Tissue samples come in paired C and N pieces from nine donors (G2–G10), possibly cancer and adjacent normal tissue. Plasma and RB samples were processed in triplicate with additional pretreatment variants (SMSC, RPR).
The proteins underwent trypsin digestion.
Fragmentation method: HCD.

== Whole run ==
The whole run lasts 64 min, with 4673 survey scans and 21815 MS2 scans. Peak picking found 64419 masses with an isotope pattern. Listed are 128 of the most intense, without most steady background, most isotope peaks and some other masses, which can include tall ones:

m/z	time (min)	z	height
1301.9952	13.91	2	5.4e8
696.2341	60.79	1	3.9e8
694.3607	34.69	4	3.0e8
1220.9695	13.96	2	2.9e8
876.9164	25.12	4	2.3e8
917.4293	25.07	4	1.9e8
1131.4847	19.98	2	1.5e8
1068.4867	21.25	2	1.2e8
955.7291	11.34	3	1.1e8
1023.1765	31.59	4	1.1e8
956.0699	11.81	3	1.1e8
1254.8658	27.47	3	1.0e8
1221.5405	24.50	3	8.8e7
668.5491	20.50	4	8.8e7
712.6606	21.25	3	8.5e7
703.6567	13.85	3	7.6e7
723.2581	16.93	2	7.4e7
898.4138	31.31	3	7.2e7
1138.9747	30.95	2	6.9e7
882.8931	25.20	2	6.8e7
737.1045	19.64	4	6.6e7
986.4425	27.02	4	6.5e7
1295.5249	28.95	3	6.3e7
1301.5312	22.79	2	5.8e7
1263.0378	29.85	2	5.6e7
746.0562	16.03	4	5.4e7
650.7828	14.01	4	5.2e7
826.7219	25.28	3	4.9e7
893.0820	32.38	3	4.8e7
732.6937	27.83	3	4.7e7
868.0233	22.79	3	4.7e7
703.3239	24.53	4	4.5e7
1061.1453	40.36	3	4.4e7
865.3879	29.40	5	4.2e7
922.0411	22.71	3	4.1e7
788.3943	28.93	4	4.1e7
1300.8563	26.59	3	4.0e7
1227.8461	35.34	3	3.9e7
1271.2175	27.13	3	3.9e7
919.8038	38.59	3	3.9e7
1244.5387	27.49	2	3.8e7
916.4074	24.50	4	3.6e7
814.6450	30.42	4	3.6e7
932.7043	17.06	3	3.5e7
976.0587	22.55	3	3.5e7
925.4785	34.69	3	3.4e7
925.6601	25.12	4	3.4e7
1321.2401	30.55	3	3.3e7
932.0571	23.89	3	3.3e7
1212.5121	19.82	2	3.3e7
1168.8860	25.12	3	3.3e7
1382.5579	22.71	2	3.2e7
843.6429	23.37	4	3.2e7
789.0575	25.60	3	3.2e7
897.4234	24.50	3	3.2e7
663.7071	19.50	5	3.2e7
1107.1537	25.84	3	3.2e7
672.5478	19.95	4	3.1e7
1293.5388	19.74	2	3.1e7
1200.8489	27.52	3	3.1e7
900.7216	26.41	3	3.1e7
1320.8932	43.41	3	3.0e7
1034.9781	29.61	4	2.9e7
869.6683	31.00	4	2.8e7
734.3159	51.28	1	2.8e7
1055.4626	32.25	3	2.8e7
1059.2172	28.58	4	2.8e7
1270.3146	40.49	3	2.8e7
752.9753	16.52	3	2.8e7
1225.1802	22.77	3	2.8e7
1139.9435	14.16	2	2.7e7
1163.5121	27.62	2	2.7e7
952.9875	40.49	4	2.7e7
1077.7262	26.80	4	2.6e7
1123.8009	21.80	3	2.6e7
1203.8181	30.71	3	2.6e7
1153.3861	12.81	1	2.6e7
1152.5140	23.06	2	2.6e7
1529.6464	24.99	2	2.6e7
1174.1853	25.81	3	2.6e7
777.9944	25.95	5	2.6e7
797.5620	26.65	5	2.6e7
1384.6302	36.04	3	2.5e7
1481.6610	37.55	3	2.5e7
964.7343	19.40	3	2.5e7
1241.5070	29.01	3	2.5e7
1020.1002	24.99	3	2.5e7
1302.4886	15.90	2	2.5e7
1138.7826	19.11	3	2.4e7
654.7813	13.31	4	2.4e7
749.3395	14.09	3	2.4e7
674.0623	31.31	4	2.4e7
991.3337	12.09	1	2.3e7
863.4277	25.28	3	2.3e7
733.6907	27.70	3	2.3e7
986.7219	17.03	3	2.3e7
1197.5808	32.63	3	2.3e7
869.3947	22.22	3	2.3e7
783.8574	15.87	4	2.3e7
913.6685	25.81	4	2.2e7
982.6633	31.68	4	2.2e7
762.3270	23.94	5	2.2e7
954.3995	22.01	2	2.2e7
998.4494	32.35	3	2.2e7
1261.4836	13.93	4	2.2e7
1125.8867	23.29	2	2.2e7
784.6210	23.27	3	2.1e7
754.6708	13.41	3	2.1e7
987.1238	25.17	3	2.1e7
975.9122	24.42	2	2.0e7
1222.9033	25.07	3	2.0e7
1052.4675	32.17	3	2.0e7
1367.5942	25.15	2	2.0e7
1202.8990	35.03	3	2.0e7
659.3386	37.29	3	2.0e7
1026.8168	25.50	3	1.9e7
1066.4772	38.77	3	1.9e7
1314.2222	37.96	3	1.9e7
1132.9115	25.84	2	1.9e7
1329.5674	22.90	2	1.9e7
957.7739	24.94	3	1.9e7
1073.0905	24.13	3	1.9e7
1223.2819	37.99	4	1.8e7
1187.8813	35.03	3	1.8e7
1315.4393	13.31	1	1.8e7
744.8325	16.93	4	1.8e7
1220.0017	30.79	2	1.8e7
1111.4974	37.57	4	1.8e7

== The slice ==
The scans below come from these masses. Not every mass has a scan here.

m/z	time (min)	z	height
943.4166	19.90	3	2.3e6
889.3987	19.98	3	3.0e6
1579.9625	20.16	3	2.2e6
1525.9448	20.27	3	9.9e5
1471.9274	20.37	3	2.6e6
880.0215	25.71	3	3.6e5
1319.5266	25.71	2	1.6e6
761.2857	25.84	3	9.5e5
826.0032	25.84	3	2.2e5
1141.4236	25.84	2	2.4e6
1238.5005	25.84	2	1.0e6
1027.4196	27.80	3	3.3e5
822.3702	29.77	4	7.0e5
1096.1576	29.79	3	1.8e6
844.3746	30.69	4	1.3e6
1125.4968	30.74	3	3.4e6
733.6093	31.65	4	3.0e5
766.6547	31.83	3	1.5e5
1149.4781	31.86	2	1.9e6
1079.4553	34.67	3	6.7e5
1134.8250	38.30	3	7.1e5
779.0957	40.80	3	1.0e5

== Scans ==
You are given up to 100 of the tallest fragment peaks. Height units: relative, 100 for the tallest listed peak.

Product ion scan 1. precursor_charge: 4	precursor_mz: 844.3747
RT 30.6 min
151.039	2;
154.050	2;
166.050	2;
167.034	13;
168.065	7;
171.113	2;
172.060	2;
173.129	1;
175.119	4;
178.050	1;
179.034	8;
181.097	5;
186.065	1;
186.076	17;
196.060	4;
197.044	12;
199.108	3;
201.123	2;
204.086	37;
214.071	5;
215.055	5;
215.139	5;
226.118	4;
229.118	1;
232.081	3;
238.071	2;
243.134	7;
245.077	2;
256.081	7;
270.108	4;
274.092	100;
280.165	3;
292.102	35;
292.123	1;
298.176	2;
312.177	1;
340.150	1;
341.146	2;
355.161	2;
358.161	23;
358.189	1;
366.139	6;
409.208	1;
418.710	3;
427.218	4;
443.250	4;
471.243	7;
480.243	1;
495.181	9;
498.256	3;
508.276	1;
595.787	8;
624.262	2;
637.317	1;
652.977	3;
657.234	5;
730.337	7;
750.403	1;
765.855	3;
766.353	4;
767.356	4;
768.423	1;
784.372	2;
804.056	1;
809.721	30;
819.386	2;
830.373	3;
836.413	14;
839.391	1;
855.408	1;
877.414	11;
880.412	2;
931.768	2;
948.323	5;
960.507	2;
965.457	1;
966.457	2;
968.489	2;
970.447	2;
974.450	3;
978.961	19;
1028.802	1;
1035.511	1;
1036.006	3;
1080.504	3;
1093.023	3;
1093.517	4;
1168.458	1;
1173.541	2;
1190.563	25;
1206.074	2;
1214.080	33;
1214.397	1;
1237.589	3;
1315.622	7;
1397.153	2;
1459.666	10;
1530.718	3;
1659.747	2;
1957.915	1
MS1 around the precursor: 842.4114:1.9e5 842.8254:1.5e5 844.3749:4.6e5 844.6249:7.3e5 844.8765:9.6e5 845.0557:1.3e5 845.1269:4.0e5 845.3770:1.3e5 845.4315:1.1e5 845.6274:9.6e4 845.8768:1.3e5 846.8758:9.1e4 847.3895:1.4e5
Matches:
#1 LEDLPT(O-HexNAc1Hex1NeuAc2)VEAPGDPQEPQNNAHR (confidence 0.90)
Annotated peaks: HexNAc-2H2O (168.065), int. PT-CO (171.113), int. TV-CO (173.129), y1 (175.119), int. PT-H2O (181.097), HexNAc-H2O (186.076), int. PT (199.108), int. TV (201.123), HexNAc (204.086), a2 (215.139), int. PQ (226.118), int. DL (229.118), b2 (243.134), int. ED (245.077), int. PGD (270.108), NeuAc-H2O (274.092), int. PTV-H2O (280.165), NeuAc (292.102), int. PTV (298.176), y2 (312.177), b3-H2O (340.150), int. DPQ (341.146), int. PQE (355.161), b3 (358.161), HexHexNAc (366.139), y7^2+ (418.710), int. DLPT (427.218), a4 (443.250), b4 (471.243), int. PTVEA (498.256), y10^2+ (595.787), int. PGDPQE (624.262), y18^3+ (652.977), HexHexNAcNeuAc (657.234), y13^2+ (730.337), b7-H2O (750.403), y14^2+ (765.855), y14^2+ isotope (766.353), b7 (768.423), Y0^3+ (809.721), y7-NH3 (819.386), y15^2+ (830.373), y7 (836.413), Y1^3+ (877.414), y8 (965.457), b9 (968.489), y18-NH3^2+ (970.447), y18^2+ (978.961), y19^2+ (1035.511), y19^2+ isotope (1036.006), y20^2+ (1093.023), y9 (1093.517), y10-NH3 (1173.541), y10 (1190.563), Y0^2+ (1214.080), b12 (1237.589), Y1^2+ (1315.622), y13 (1459.666), y14 (1530.718), y15 (1659.747)

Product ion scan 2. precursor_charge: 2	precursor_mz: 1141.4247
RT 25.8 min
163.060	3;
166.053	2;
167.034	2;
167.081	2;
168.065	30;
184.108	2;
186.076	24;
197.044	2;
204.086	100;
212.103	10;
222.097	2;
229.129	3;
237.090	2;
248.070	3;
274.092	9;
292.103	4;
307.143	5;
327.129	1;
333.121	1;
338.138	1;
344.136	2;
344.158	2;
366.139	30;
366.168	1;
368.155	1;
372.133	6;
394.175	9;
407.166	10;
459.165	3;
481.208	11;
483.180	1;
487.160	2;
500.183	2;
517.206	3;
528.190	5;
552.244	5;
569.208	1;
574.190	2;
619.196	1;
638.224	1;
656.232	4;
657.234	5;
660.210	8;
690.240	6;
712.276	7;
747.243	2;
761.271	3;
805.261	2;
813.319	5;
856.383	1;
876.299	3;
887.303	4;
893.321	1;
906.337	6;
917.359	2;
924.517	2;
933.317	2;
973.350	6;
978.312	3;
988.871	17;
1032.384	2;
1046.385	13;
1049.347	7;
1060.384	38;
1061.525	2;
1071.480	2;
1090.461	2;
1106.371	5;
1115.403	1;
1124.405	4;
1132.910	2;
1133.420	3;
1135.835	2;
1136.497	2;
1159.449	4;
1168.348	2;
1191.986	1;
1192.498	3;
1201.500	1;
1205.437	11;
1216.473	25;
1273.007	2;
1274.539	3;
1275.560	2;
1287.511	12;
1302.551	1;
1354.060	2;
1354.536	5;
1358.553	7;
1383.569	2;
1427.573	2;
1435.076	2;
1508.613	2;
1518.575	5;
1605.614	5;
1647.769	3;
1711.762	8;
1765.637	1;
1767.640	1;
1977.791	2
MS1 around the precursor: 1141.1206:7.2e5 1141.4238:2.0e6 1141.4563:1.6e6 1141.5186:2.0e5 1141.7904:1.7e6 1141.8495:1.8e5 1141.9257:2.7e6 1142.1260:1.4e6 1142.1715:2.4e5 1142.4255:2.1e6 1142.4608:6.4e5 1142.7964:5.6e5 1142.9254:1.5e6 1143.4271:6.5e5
Matches:
#1 DPNC(cam)SC(cam)AAGGSYAC(cam)AGSC(cam)KC(cam)K with an M+1 precursor (confidence 0.60)
Annotated peaks: y2 (307.143), b3 (327.129), a4 (459.165), b4 (487.160), b5 (574.190), b7 (805.261), b8 (876.299), b9 (933.317)

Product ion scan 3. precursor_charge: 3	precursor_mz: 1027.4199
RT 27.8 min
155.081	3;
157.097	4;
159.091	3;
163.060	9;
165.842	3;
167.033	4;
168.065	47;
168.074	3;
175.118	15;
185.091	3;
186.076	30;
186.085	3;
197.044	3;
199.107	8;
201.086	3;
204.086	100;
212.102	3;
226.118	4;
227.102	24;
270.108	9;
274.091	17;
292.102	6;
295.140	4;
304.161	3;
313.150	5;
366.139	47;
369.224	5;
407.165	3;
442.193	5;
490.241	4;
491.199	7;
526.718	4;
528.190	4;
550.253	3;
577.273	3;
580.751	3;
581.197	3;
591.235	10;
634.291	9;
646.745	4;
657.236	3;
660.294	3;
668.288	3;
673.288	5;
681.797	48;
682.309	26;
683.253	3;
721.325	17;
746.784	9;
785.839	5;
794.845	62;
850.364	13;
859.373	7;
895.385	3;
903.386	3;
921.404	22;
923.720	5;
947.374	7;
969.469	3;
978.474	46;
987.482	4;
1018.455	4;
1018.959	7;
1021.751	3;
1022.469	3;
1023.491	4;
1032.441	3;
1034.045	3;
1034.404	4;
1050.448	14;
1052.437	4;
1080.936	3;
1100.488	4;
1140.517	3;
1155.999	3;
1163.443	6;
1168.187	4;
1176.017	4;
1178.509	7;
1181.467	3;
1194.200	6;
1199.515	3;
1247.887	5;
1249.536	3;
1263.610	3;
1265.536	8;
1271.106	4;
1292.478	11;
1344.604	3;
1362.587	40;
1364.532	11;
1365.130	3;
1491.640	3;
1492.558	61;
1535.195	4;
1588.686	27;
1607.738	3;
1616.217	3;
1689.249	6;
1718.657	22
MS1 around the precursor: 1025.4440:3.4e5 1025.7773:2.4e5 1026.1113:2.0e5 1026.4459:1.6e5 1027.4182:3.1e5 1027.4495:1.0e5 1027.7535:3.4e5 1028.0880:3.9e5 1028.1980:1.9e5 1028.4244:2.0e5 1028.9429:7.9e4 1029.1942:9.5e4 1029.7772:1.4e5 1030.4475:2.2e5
Matches:
#1 C(pyrocam)PAPGDTQHSEEAEPEPSQEAESGSWER (confidence 0.65)
Annotated peaks: int. PG (155.081), int. PS-CO (157.097), imm(W) (159.091), y1 (175.118), int. PS (185.091), int. EP-CO (199.107), int. EA (201.086), int. APG (226.118), int. EP (227.102), int. PGD (270.108), int. PSQ-H2O (295.140), y2 (304.161), int. PSQ (313.150), int. EPSQ (442.193), y3 (490.241), y4 (577.273), y10-H2O^2+ (580.751), b6 (581.197), y5 (634.291), b12^2+ (646.745), int. PEPSQE (668.288), y12-NH3^2+ (673.288), y12^2+ (681.797), y6 (721.325), b14^2+ (746.784), y14-H2O^2+ (785.839), y14^2+ (794.845), y7 (850.364), y15^2+ (859.373), y8-H2O (903.386), y8 (921.404), y25^3+ (923.720), b9 (947.374), precursor-NH3^3+ (1021.751), y9-H2O (1032.441), b10 (1034.404), y9 (1050.448), b11 (1163.443), y10 (1178.509), y11 (1265.536), b12 (1292.478), y12 (1362.587), y13 (1491.640), b14 (1492.558), y14 (1588.686), b16 (1718.657)

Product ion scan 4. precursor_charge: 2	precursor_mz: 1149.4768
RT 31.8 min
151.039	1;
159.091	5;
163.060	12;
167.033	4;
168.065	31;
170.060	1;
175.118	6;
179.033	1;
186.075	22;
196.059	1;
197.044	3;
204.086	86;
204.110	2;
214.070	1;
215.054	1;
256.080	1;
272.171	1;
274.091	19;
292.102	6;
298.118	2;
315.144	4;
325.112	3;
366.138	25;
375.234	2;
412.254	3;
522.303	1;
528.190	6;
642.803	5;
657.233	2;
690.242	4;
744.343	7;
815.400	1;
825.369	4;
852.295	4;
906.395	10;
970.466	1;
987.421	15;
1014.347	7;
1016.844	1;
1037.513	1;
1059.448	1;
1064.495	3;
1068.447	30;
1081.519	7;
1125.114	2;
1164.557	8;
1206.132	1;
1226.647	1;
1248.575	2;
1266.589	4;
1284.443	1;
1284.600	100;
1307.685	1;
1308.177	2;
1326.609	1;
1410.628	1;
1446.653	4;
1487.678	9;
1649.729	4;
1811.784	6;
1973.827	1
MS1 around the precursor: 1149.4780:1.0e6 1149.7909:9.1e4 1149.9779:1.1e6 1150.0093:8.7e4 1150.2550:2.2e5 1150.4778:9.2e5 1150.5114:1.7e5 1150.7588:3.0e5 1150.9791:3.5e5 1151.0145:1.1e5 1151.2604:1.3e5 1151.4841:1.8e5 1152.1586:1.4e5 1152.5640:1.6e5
Matches:
#1 WQMNFTVR carrying about 1216 Da of N-glycan of unsettled composition (confidence 0.90)
Annotated peaks: imm(W) (159.091), HexNAc-2H2O (168.065), y1 (175.118), HexNAc-H2O (186.075), HexNAc (204.086), b2-NH3 (298.118), b2 (315.144), HexHexNAc (366.138), y3 (375.234), y4 (522.303), Hex2HexNAc (528.190), Y1^2+ (642.803), Y2^2+ (744.343), Y3^2+ (825.369), Y4^2+ (906.395), Y5^2+ (987.421), Y0 (1081.519), Y1 (1284.600), Y2 (1487.678), Y3 (1649.729), Y4 (1811.784), Y5 (1973.827)

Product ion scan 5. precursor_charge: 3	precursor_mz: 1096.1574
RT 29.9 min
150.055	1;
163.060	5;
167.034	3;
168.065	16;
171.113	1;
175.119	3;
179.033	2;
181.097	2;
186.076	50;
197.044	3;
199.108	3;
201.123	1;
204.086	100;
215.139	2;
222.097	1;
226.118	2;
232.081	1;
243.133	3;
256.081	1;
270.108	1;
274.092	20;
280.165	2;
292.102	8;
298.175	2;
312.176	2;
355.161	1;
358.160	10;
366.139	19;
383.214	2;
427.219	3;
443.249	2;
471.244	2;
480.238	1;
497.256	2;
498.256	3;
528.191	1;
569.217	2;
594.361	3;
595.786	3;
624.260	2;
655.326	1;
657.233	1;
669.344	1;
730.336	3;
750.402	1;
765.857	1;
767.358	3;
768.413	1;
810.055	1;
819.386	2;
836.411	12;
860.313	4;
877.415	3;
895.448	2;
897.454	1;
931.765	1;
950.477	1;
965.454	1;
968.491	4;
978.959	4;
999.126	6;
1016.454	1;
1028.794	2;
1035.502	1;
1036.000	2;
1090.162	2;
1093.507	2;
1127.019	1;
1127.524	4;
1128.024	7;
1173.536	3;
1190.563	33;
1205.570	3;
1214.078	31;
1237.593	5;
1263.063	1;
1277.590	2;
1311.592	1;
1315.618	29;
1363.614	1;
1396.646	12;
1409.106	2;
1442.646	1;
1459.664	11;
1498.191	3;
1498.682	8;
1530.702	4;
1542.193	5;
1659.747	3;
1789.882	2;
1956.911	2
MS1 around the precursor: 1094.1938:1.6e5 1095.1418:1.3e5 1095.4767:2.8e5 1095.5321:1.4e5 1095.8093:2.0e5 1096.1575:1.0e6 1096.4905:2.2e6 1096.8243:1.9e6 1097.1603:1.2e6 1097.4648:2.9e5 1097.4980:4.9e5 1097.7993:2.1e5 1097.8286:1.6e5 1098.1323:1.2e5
Matches:
#1 LEDLPT(O-HexNAc2Hex1NeuAc1)VEAPGDPQEPQNNAHR (confidence 0.90)
Annotated peaks: HexNAc-2H2O (168.065), int. PT-CO (171.113), y1 (175.119), int. PT-H2O (181.097), HexNAc-H2O (186.076), int. PT (199.108), int. TV (201.123), HexNAc (204.086), a2 (215.139), int. PQ (226.118), b2 (243.133), int. PGD (270.108), NeuAc-H2O (274.092), int. PTV-H2O (280.165), NeuAc (292.102), int. PTV (298.175), y2 (312.176), int. PQE (355.161), b3 (358.160), HexHexNAc (366.139), y3 (383.214), int. DLPT (427.219), a4 (443.249), b4 (471.244), y4 (497.256), int. PTVEA (498.256), y10^2+ (595.786), int. PGDPQE (624.260), HexHexNAcNeuAc (657.233), b6 (669.344), y13^2+ (730.336), b7-H2O (750.402), y14^2+ (765.857), b7 (768.413), y7-NH3 (819.386), y7 (836.411), Y1^3+ (877.415), b8 (897.454), b9-H2O (950.477), y8 (965.454), b9 (968.491), y18^2+ (978.959), y19^2+ (1035.502), y19^2+ isotope (1036.000), y9 (1093.507), b21^2+ (1127.019), y10-NH3 (1173.536), y10 (1190.563), Y0^2+ (1214.078), b12 (1237.593), Y1^2+ (1315.618), y13-NH3 (1442.646), y13 (1459.664), y14 (1530.702), y15 (1659.747), y18 (1956.911)

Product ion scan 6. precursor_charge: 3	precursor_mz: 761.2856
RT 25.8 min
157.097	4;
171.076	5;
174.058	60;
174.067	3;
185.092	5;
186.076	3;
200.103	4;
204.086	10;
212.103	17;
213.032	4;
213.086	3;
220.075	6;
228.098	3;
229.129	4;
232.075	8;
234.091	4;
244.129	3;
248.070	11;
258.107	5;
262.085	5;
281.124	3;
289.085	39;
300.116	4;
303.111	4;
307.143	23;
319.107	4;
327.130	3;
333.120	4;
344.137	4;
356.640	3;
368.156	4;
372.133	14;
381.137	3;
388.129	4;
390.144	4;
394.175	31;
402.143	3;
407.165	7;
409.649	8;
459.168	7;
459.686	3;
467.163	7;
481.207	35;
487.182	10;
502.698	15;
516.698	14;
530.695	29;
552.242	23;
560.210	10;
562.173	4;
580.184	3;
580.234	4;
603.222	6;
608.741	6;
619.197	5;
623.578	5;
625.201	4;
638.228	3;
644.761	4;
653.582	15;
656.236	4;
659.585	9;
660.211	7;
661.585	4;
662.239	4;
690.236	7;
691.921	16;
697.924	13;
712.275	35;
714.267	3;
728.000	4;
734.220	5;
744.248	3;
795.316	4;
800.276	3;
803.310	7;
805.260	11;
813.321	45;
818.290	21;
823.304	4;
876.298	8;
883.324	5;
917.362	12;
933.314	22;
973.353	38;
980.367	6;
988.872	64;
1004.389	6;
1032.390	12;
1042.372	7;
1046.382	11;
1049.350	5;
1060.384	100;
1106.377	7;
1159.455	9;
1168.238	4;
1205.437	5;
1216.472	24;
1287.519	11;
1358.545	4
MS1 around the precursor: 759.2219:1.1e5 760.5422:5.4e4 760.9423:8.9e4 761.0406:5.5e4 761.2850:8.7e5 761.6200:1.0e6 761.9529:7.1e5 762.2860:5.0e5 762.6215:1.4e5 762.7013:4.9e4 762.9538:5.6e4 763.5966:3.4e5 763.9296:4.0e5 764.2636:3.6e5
Matches: no confident match

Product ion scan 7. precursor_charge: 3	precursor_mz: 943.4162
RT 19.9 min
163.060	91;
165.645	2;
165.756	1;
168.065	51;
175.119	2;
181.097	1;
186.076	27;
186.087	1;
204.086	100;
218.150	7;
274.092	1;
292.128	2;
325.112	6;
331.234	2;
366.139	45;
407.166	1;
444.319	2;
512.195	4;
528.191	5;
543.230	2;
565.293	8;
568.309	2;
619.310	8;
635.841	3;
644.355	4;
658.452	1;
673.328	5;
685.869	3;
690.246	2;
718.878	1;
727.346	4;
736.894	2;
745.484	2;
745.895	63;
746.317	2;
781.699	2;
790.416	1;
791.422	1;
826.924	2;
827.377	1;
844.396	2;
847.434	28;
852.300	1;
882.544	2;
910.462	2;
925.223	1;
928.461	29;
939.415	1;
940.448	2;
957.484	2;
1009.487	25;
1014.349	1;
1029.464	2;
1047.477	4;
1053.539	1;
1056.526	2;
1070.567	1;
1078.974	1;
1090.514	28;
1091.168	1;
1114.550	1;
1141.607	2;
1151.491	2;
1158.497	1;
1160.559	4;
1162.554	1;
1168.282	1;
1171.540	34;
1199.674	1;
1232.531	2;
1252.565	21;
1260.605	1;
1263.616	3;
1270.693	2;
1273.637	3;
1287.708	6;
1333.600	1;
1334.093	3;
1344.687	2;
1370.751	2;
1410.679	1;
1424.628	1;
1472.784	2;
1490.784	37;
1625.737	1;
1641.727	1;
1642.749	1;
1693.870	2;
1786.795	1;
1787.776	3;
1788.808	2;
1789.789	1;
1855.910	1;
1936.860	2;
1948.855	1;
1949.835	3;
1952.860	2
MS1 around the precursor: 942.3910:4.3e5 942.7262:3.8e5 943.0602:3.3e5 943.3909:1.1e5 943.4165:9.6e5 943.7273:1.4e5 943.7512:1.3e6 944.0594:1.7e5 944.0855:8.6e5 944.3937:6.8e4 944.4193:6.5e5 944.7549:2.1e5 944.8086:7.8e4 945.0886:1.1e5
Matches:
#1 YQNHSTIIIAK plus an N-glycan near 1541 Da; its composition is open (confidence 0.90)
Annotated peaks: HexNAc-2H2O (168.065), HexNAc-H2O (186.076), HexNAc (204.086), y2 (218.150), b2 (292.128), y3 (331.234), HexHexNAc (366.139), y4 (444.319), Hex2HexNAc (528.191), b4 (543.230), Y2^3+ (565.293), Y3^3+ (619.310), Y0^2+ (644.355), y6 (658.452), Y4^3+ (673.328), Y5^3+ (727.346), y7 (745.484), Y1^2+ (745.895), b7-NH3 (827.377), b7 (844.396), Y2^2+ (847.434), y8 (882.544), Y3^2+ (928.461), b8-NH3 (940.448), b8 (957.484), Y4^2+ (1009.487), b9-NH3 (1053.539), b9 (1070.567), Y5^2+ (1090.514), b10 (1141.607), Y0 (1287.708), Y1 (1490.784), Y2 (1693.870), Y3 (1855.910)

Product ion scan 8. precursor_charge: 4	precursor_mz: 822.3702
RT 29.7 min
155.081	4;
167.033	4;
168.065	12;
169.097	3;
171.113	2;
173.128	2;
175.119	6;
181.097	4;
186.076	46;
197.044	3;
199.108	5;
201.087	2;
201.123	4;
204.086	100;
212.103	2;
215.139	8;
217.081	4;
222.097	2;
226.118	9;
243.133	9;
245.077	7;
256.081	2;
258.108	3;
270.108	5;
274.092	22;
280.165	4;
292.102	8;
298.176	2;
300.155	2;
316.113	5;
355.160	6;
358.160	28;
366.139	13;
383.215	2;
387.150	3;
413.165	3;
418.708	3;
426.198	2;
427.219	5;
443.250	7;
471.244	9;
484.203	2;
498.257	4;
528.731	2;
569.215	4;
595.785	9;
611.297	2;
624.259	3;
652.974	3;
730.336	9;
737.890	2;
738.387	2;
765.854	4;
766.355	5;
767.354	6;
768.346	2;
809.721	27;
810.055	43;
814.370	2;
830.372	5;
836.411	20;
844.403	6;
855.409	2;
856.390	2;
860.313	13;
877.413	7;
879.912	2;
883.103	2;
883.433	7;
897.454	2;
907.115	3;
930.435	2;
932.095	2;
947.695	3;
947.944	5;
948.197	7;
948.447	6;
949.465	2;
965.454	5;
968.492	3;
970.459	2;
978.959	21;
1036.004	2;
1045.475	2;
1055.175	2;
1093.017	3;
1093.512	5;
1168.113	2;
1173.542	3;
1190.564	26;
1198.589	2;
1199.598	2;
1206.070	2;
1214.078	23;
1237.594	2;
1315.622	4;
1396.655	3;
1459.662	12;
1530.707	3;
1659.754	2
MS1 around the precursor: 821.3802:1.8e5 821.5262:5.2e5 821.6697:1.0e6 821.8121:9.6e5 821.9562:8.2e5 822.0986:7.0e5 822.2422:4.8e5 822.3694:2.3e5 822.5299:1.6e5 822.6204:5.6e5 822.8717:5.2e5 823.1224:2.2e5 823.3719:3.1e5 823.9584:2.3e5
Matches:
#1 LEDLPT(O-HexNAc2Hex1NeuAc1)VEAPGDPQEPQNNAHR (confidence 0.90)
Annotated peaks: int. PG (155.081), HexNAc-2H2O (168.065), int. AP (169.097), int. PT-CO (171.113), int. TV-CO (173.128), y1 (175.119), int. PT-H2O (181.097), HexNAc-H2O (186.076), int. PT (199.108), int. EA (201.087), int. TV (201.123), HexNAc (204.086), a2 (215.139), int. ED-CO (217.081), int. PQ (226.118), b2 (243.133), int. ED (245.077), int. QE (258.108), int. PGD (270.108), NeuAc-H2O (274.092), int. PTV-H2O (280.165), NeuAc (292.102), int. PTV (298.176), int. VEA (300.155), int. PQE (355.160), b3 (358.160), HexHexNAc (366.139), y3 (383.215), y7^2+ (418.708), int. DLPT (427.219), a4 (443.250), b4 (471.244), int. PTVEA (498.257), y10^2+ (595.785), y5 (611.297), int. PGDPQE (624.259), y18^3+ (652.974), y13^2+ (730.336), y14^2+ (765.854), y14^2+ isotope (766.355), Y0^3+ (809.721), Y0^3+ isotope (810.055), y15^2+ (830.372), y7 (836.411), Y1^3+ (877.413), y16^2+ (879.912), b8 (897.454), y17^2+ (930.435), y8 (965.454), b9 (968.492), y18^2+ (978.959), y20^2+ (1093.017), y9 (1093.512), y10-NH3 (1173.542), y10 (1190.564), Y0^2+ (1214.078), b12 (1237.594), Y1^2+ (1315.622), y13 (1459.662), y14 (1530.707), y15 (1659.754)

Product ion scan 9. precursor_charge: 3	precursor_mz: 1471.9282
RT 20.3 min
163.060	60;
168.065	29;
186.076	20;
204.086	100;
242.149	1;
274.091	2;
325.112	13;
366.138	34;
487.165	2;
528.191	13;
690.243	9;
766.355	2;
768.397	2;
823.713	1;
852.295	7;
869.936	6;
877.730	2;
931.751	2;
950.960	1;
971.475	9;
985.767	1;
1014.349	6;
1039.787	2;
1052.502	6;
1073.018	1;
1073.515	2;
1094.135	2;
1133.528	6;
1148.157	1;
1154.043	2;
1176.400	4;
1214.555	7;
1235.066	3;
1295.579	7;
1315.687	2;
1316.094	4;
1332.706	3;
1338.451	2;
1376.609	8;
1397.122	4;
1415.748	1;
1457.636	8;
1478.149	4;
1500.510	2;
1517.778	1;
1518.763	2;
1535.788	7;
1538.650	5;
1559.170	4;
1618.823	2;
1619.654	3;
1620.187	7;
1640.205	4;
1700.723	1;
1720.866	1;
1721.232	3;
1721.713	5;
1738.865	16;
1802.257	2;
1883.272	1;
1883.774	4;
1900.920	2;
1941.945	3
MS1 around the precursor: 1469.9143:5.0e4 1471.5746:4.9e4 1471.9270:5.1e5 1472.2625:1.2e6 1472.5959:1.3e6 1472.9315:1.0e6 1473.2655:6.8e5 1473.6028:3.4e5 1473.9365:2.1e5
Matches: unknown

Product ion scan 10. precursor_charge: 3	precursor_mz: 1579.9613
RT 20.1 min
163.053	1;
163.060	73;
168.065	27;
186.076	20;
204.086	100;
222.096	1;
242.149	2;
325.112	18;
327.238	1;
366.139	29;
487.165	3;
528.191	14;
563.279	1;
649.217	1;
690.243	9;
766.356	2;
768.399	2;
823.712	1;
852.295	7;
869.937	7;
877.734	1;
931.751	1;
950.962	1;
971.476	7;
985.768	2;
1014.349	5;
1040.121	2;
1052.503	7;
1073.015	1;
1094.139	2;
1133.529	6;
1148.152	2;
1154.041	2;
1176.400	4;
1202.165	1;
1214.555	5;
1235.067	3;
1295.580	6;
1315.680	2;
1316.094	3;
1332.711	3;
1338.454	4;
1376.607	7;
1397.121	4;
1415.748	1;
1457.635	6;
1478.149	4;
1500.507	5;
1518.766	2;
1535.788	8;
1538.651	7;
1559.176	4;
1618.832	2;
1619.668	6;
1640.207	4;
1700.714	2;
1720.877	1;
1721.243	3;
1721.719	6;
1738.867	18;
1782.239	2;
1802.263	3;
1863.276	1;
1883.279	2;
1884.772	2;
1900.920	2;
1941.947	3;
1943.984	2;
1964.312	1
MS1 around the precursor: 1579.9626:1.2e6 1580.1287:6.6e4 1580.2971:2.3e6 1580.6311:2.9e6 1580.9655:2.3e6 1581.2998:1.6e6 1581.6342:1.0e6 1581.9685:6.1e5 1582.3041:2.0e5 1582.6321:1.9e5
Matches: not identified

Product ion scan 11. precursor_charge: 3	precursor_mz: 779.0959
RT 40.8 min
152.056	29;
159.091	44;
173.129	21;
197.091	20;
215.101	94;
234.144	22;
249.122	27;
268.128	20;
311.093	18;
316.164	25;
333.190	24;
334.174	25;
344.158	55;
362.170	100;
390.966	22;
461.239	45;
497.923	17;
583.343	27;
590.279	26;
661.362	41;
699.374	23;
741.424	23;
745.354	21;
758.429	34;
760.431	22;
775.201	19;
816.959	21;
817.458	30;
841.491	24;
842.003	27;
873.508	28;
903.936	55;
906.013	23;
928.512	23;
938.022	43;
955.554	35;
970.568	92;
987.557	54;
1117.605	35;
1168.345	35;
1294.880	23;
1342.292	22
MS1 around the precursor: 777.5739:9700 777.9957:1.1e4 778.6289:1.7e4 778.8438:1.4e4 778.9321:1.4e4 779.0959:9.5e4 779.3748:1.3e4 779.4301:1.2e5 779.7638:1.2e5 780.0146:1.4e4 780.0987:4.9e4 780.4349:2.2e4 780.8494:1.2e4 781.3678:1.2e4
Matches:
#1 (ac)-ATFVELSTKAKM(ox)PIVGLGTWK (confidence 0.99)
Annotated peaks: imm(W) (159.091), b2-H2O (197.091), b2 (215.101), int. TF (249.122), y2-NH3 (316.164), y2 (333.190), a3 (334.174), b3-H2O (344.158), b3 (362.170), b4 (461.239), b5 (590.279), y6 (661.362), y7 (760.431), y15^2+ (816.959), y15^2+ isotope (817.458), y8 (873.508), y17^2+ (938.022), y18-CH4SO^2+ (955.554), y9 (970.568), y18^2+ (987.557), y10 (1117.605)

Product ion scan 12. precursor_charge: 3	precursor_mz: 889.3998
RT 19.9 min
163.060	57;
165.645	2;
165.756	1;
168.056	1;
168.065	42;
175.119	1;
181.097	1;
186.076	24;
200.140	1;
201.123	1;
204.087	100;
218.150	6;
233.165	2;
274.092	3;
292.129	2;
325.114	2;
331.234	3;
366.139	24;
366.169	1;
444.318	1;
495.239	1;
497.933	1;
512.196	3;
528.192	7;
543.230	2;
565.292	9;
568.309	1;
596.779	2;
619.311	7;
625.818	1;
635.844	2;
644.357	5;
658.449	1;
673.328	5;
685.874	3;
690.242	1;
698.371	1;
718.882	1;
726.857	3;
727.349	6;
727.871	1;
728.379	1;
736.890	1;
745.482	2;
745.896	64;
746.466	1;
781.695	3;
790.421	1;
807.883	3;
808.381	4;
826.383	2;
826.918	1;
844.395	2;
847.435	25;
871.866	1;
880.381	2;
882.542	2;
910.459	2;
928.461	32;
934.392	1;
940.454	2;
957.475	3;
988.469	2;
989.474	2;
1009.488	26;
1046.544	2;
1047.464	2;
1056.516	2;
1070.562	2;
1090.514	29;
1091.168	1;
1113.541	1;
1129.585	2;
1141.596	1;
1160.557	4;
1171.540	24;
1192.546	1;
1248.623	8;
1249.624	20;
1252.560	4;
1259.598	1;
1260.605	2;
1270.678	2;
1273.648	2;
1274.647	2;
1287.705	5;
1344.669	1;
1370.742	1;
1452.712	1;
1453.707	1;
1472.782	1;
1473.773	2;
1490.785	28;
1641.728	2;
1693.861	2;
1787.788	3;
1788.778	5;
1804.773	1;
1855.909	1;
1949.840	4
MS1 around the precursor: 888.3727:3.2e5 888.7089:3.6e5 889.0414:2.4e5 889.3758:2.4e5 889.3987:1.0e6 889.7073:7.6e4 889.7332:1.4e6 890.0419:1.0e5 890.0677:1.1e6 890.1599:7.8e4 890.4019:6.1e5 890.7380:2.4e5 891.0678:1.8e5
Matches:
#1 YQNHSTIIIAK plus an N-glycan near 1378 Da; its composition is open (confidence 0.90)
Annotated peaks: HexNAc-2H2O (168.065), HexNAc-H2O (186.076), y2-H2O (200.140), y2-NH3 (201.123), HexNAc (204.087), y2 (218.150), b2 (292.129), y3 (331.234), HexHexNAc (366.139), y4 (444.318), Hex2HexNAc (528.192), b4 (543.230), Y2^3+ (565.292), Y3^3+ (619.311), Y0^2+ (644.357), y6 (658.449), Y4^3+ (673.328), Y5^3+ (727.349), y7 (745.482), Y1^2+ (745.896), b7-H2O (826.383), b7 (844.395), Y2^2+ (847.435), y8 (882.542), Y3^2+ (928.461), b8-NH3 (940.454), b8 (957.475), Y4^2+ (1009.488), b9 (1070.562), Y5^2+ (1090.514), b10 (1141.596), Y0 (1287.705), Y1 (1490.785), Y2 (1693.861), Y3 (1855.909)

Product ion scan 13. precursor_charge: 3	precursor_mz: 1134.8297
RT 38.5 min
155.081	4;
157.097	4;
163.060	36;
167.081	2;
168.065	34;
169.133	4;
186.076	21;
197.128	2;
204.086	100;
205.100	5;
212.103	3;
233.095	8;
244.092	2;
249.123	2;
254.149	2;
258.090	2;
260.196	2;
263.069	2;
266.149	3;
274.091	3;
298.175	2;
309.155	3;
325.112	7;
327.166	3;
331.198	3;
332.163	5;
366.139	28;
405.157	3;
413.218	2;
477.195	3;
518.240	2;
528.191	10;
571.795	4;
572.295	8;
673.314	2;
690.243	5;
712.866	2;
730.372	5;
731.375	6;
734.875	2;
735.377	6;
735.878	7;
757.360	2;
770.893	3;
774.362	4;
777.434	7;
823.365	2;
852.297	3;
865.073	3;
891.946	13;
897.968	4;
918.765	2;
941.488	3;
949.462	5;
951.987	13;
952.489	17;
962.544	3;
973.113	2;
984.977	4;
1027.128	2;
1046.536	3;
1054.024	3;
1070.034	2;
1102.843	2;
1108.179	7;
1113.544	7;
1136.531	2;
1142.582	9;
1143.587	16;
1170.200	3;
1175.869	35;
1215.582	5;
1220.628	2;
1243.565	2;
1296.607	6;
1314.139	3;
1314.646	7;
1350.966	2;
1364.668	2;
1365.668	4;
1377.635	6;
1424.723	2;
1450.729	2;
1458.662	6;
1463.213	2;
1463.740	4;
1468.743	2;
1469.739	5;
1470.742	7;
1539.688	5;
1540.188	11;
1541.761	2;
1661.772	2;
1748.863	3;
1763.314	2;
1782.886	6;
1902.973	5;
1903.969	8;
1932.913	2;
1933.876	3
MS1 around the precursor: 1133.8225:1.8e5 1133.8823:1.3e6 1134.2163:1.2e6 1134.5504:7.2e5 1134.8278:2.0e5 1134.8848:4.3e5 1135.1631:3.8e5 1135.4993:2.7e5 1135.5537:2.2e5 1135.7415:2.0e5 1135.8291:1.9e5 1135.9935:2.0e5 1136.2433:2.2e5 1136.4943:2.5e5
Matches:
#1 GPLANPIWN(HexNAc2Hex8)VTGFTGR (confidence 0.90)
Annotated peaks: b2 (155.081), HexNAc-2H2O (168.065), HexNAc-H2O (186.076), HexNAc (204.086), HexHexNAc (366.139), Hex2HexNAc (528.191), Y1^2+ (951.987), Y1^2+ isotope (952.489), Y4^2+ (1215.582), b12 (1220.628), Y5^2+ (1296.607), b14-H2O (1450.729), b14 (1468.743), Y1 (1902.973), Y1 isotope (1903.969)

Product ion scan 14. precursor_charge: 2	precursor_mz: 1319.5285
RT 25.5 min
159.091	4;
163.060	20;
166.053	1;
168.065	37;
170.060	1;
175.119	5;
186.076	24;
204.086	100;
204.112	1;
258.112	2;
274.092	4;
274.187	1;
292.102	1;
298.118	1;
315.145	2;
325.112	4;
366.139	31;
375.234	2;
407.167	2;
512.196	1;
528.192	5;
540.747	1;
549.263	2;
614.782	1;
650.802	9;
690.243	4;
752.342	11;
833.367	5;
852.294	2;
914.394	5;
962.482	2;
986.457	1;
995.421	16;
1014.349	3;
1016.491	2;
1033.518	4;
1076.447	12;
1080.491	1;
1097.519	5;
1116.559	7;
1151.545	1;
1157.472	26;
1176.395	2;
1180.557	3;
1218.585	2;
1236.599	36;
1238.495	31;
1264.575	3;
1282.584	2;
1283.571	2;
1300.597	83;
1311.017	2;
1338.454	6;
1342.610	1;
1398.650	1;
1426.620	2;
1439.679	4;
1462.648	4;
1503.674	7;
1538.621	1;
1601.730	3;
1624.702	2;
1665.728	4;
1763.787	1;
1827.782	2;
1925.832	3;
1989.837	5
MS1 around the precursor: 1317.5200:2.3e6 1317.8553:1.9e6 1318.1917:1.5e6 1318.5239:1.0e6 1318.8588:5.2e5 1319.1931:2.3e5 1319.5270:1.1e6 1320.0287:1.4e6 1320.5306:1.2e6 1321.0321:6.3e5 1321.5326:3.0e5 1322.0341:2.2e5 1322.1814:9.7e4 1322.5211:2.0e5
Matches:
#1 WQM(ox)NFTVR plus an N-glycan near 1541 Da; its composition is open (confidence 0.90)
Annotated peaks: imm(W) (159.091), HexNAc-2H2O (168.065), y1 (175.119), HexNAc-H2O (186.076), HexNAc (204.086), y2 (274.187), b2-NH3 (298.118), b2 (315.145), HexHexNAc (366.139), y3 (375.234), Hex2HexNAc (528.192), Y0^2+ (549.263), Y1^2+ (650.802), Y2^2+ (752.342), Y3^2+ (833.367), Y4^2+ (914.394), Y5^2+ (995.421), Y0 (1097.519), Y1 (1300.597), Y2 (1503.674), Y3 (1665.728), Y4 (1827.782), Y5 (1989.837)

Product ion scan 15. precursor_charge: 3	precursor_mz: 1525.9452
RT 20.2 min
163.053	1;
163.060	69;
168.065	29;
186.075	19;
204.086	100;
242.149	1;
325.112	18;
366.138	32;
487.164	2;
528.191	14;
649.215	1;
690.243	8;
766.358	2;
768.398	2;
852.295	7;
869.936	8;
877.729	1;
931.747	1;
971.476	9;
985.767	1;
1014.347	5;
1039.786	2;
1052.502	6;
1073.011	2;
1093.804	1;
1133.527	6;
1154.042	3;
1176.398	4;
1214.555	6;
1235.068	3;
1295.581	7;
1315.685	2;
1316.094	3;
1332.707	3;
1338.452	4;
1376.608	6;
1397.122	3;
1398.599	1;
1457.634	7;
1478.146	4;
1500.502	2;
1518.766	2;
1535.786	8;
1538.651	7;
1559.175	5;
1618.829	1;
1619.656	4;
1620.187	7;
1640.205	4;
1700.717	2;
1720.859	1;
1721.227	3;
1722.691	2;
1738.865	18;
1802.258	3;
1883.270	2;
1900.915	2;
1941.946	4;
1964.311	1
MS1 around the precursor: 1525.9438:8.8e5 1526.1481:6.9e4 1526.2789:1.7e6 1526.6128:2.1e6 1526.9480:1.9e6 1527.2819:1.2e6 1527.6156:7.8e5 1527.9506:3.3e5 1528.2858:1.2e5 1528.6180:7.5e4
Matches: not identified

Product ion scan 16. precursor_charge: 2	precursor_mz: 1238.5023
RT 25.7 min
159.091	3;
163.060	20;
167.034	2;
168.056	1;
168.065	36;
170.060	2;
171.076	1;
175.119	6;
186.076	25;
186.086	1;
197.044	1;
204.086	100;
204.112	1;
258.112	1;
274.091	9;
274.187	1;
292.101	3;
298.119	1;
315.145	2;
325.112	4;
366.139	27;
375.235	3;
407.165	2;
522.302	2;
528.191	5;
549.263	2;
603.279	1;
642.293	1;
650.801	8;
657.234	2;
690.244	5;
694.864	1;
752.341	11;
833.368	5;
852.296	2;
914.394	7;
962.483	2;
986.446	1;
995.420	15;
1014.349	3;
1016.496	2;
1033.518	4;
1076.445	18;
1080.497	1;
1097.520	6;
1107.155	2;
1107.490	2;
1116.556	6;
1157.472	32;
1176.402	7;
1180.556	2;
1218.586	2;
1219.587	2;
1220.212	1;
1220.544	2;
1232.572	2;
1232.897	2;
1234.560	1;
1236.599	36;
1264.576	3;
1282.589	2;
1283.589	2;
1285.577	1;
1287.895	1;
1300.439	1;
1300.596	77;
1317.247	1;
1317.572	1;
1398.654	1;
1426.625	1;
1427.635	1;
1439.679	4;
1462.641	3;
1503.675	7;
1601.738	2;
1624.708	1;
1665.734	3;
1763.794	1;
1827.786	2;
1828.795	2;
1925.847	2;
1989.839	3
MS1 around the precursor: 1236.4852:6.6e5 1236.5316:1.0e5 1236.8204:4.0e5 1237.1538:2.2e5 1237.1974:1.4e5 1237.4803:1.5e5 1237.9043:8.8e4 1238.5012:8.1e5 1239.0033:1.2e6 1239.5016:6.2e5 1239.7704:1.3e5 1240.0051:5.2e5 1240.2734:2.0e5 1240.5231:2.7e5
Matches:
#1 WQM(ox)NFTVR, glycosylated (about 1378 Da of glycan, composition uncertain) (confidence 0.90)
Annotated peaks: imm(W) (159.091), HexNAc-2H2O (168.065), y1 (175.119), HexNAc-H2O (186.076), HexNAc (204.086), y2 (274.187), b2-NH3 (298.119), b2 (315.145), HexHexNAc (366.139), y3 (375.235), y4 (522.302), Hex2HexNAc (528.191), Y0^2+ (549.263), Y1^2+ (650.801), Y2^2+ (752.341), Y3^2+ (833.368), Y4^2+ (914.394), Y5^2+ (995.420), Y0 (1097.520), Y1 (1300.596), Y2 (1503.675), Y3 (1665.734), Y4 (1827.786), Y4 isotope (1828.795), Y5 (1989.839)

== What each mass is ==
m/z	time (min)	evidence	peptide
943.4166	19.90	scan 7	YQNHSTIIIAK plus an N-glycan near 1541 Da; its composition is open
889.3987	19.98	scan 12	YQNHSTIIIAK, glycosylated (about 1378 Da of glycan, composition uncertain)
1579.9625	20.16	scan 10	no label
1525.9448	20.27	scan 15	no label
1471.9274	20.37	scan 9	no label
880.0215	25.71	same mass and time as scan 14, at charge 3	WQM(ox)NFTVR, glycosylated (about 1541 Da of glycan, composition uncertain)
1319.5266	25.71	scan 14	WQM(ox)NFTVR carrying about 1541 Da of N-glycan of unsettled composition
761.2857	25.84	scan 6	no label
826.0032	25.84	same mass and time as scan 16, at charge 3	WQM(ox)NFTVR plus an N-glycan near 1378 Da; its composition is open
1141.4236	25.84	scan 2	DPNC(cam)SC(cam)AAGGSYAC(cam)AGSC(cam)KC(cam)K with an M+1 precursor (uncertain)
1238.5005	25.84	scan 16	WQM(ox)NFTVR carrying about 1378 Da of N-glycan of unsettled composition
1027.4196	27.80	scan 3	C(pyrocam)PAPGDTQHSEEAEPEPSQEAESGSWER (uncertain)
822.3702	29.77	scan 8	LEDLPT(O-HexNAc2Hex1NeuAc1)VEAPGDPQEPQNNAHR
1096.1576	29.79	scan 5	LEDLPT(O-HexNAc2Hex1NeuAc1)VEAPGDPQEPQNNAHR
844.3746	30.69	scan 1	LEDLPT(O-HexNAc1Hex1NeuAc2)VEAPGDPQEPQNNAHR
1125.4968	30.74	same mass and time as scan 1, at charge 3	LEDLPT(O-HexNAc1Hex1NeuAc2)VEAPGDPQEPQNNAHR
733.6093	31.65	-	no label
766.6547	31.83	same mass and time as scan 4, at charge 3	WQMNFTVR, glycosylated (about 1216 Da of glycan, composition uncertain)
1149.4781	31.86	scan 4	WQMNFTVR with an N-glycan of about 1216 Da, composition not settled
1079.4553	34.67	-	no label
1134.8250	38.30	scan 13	GPLANPIWN(HexNAc2Hex8)VTGFTGR
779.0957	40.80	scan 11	(ac)-ATFVELSTKAKM(ox)PIVGLGTWK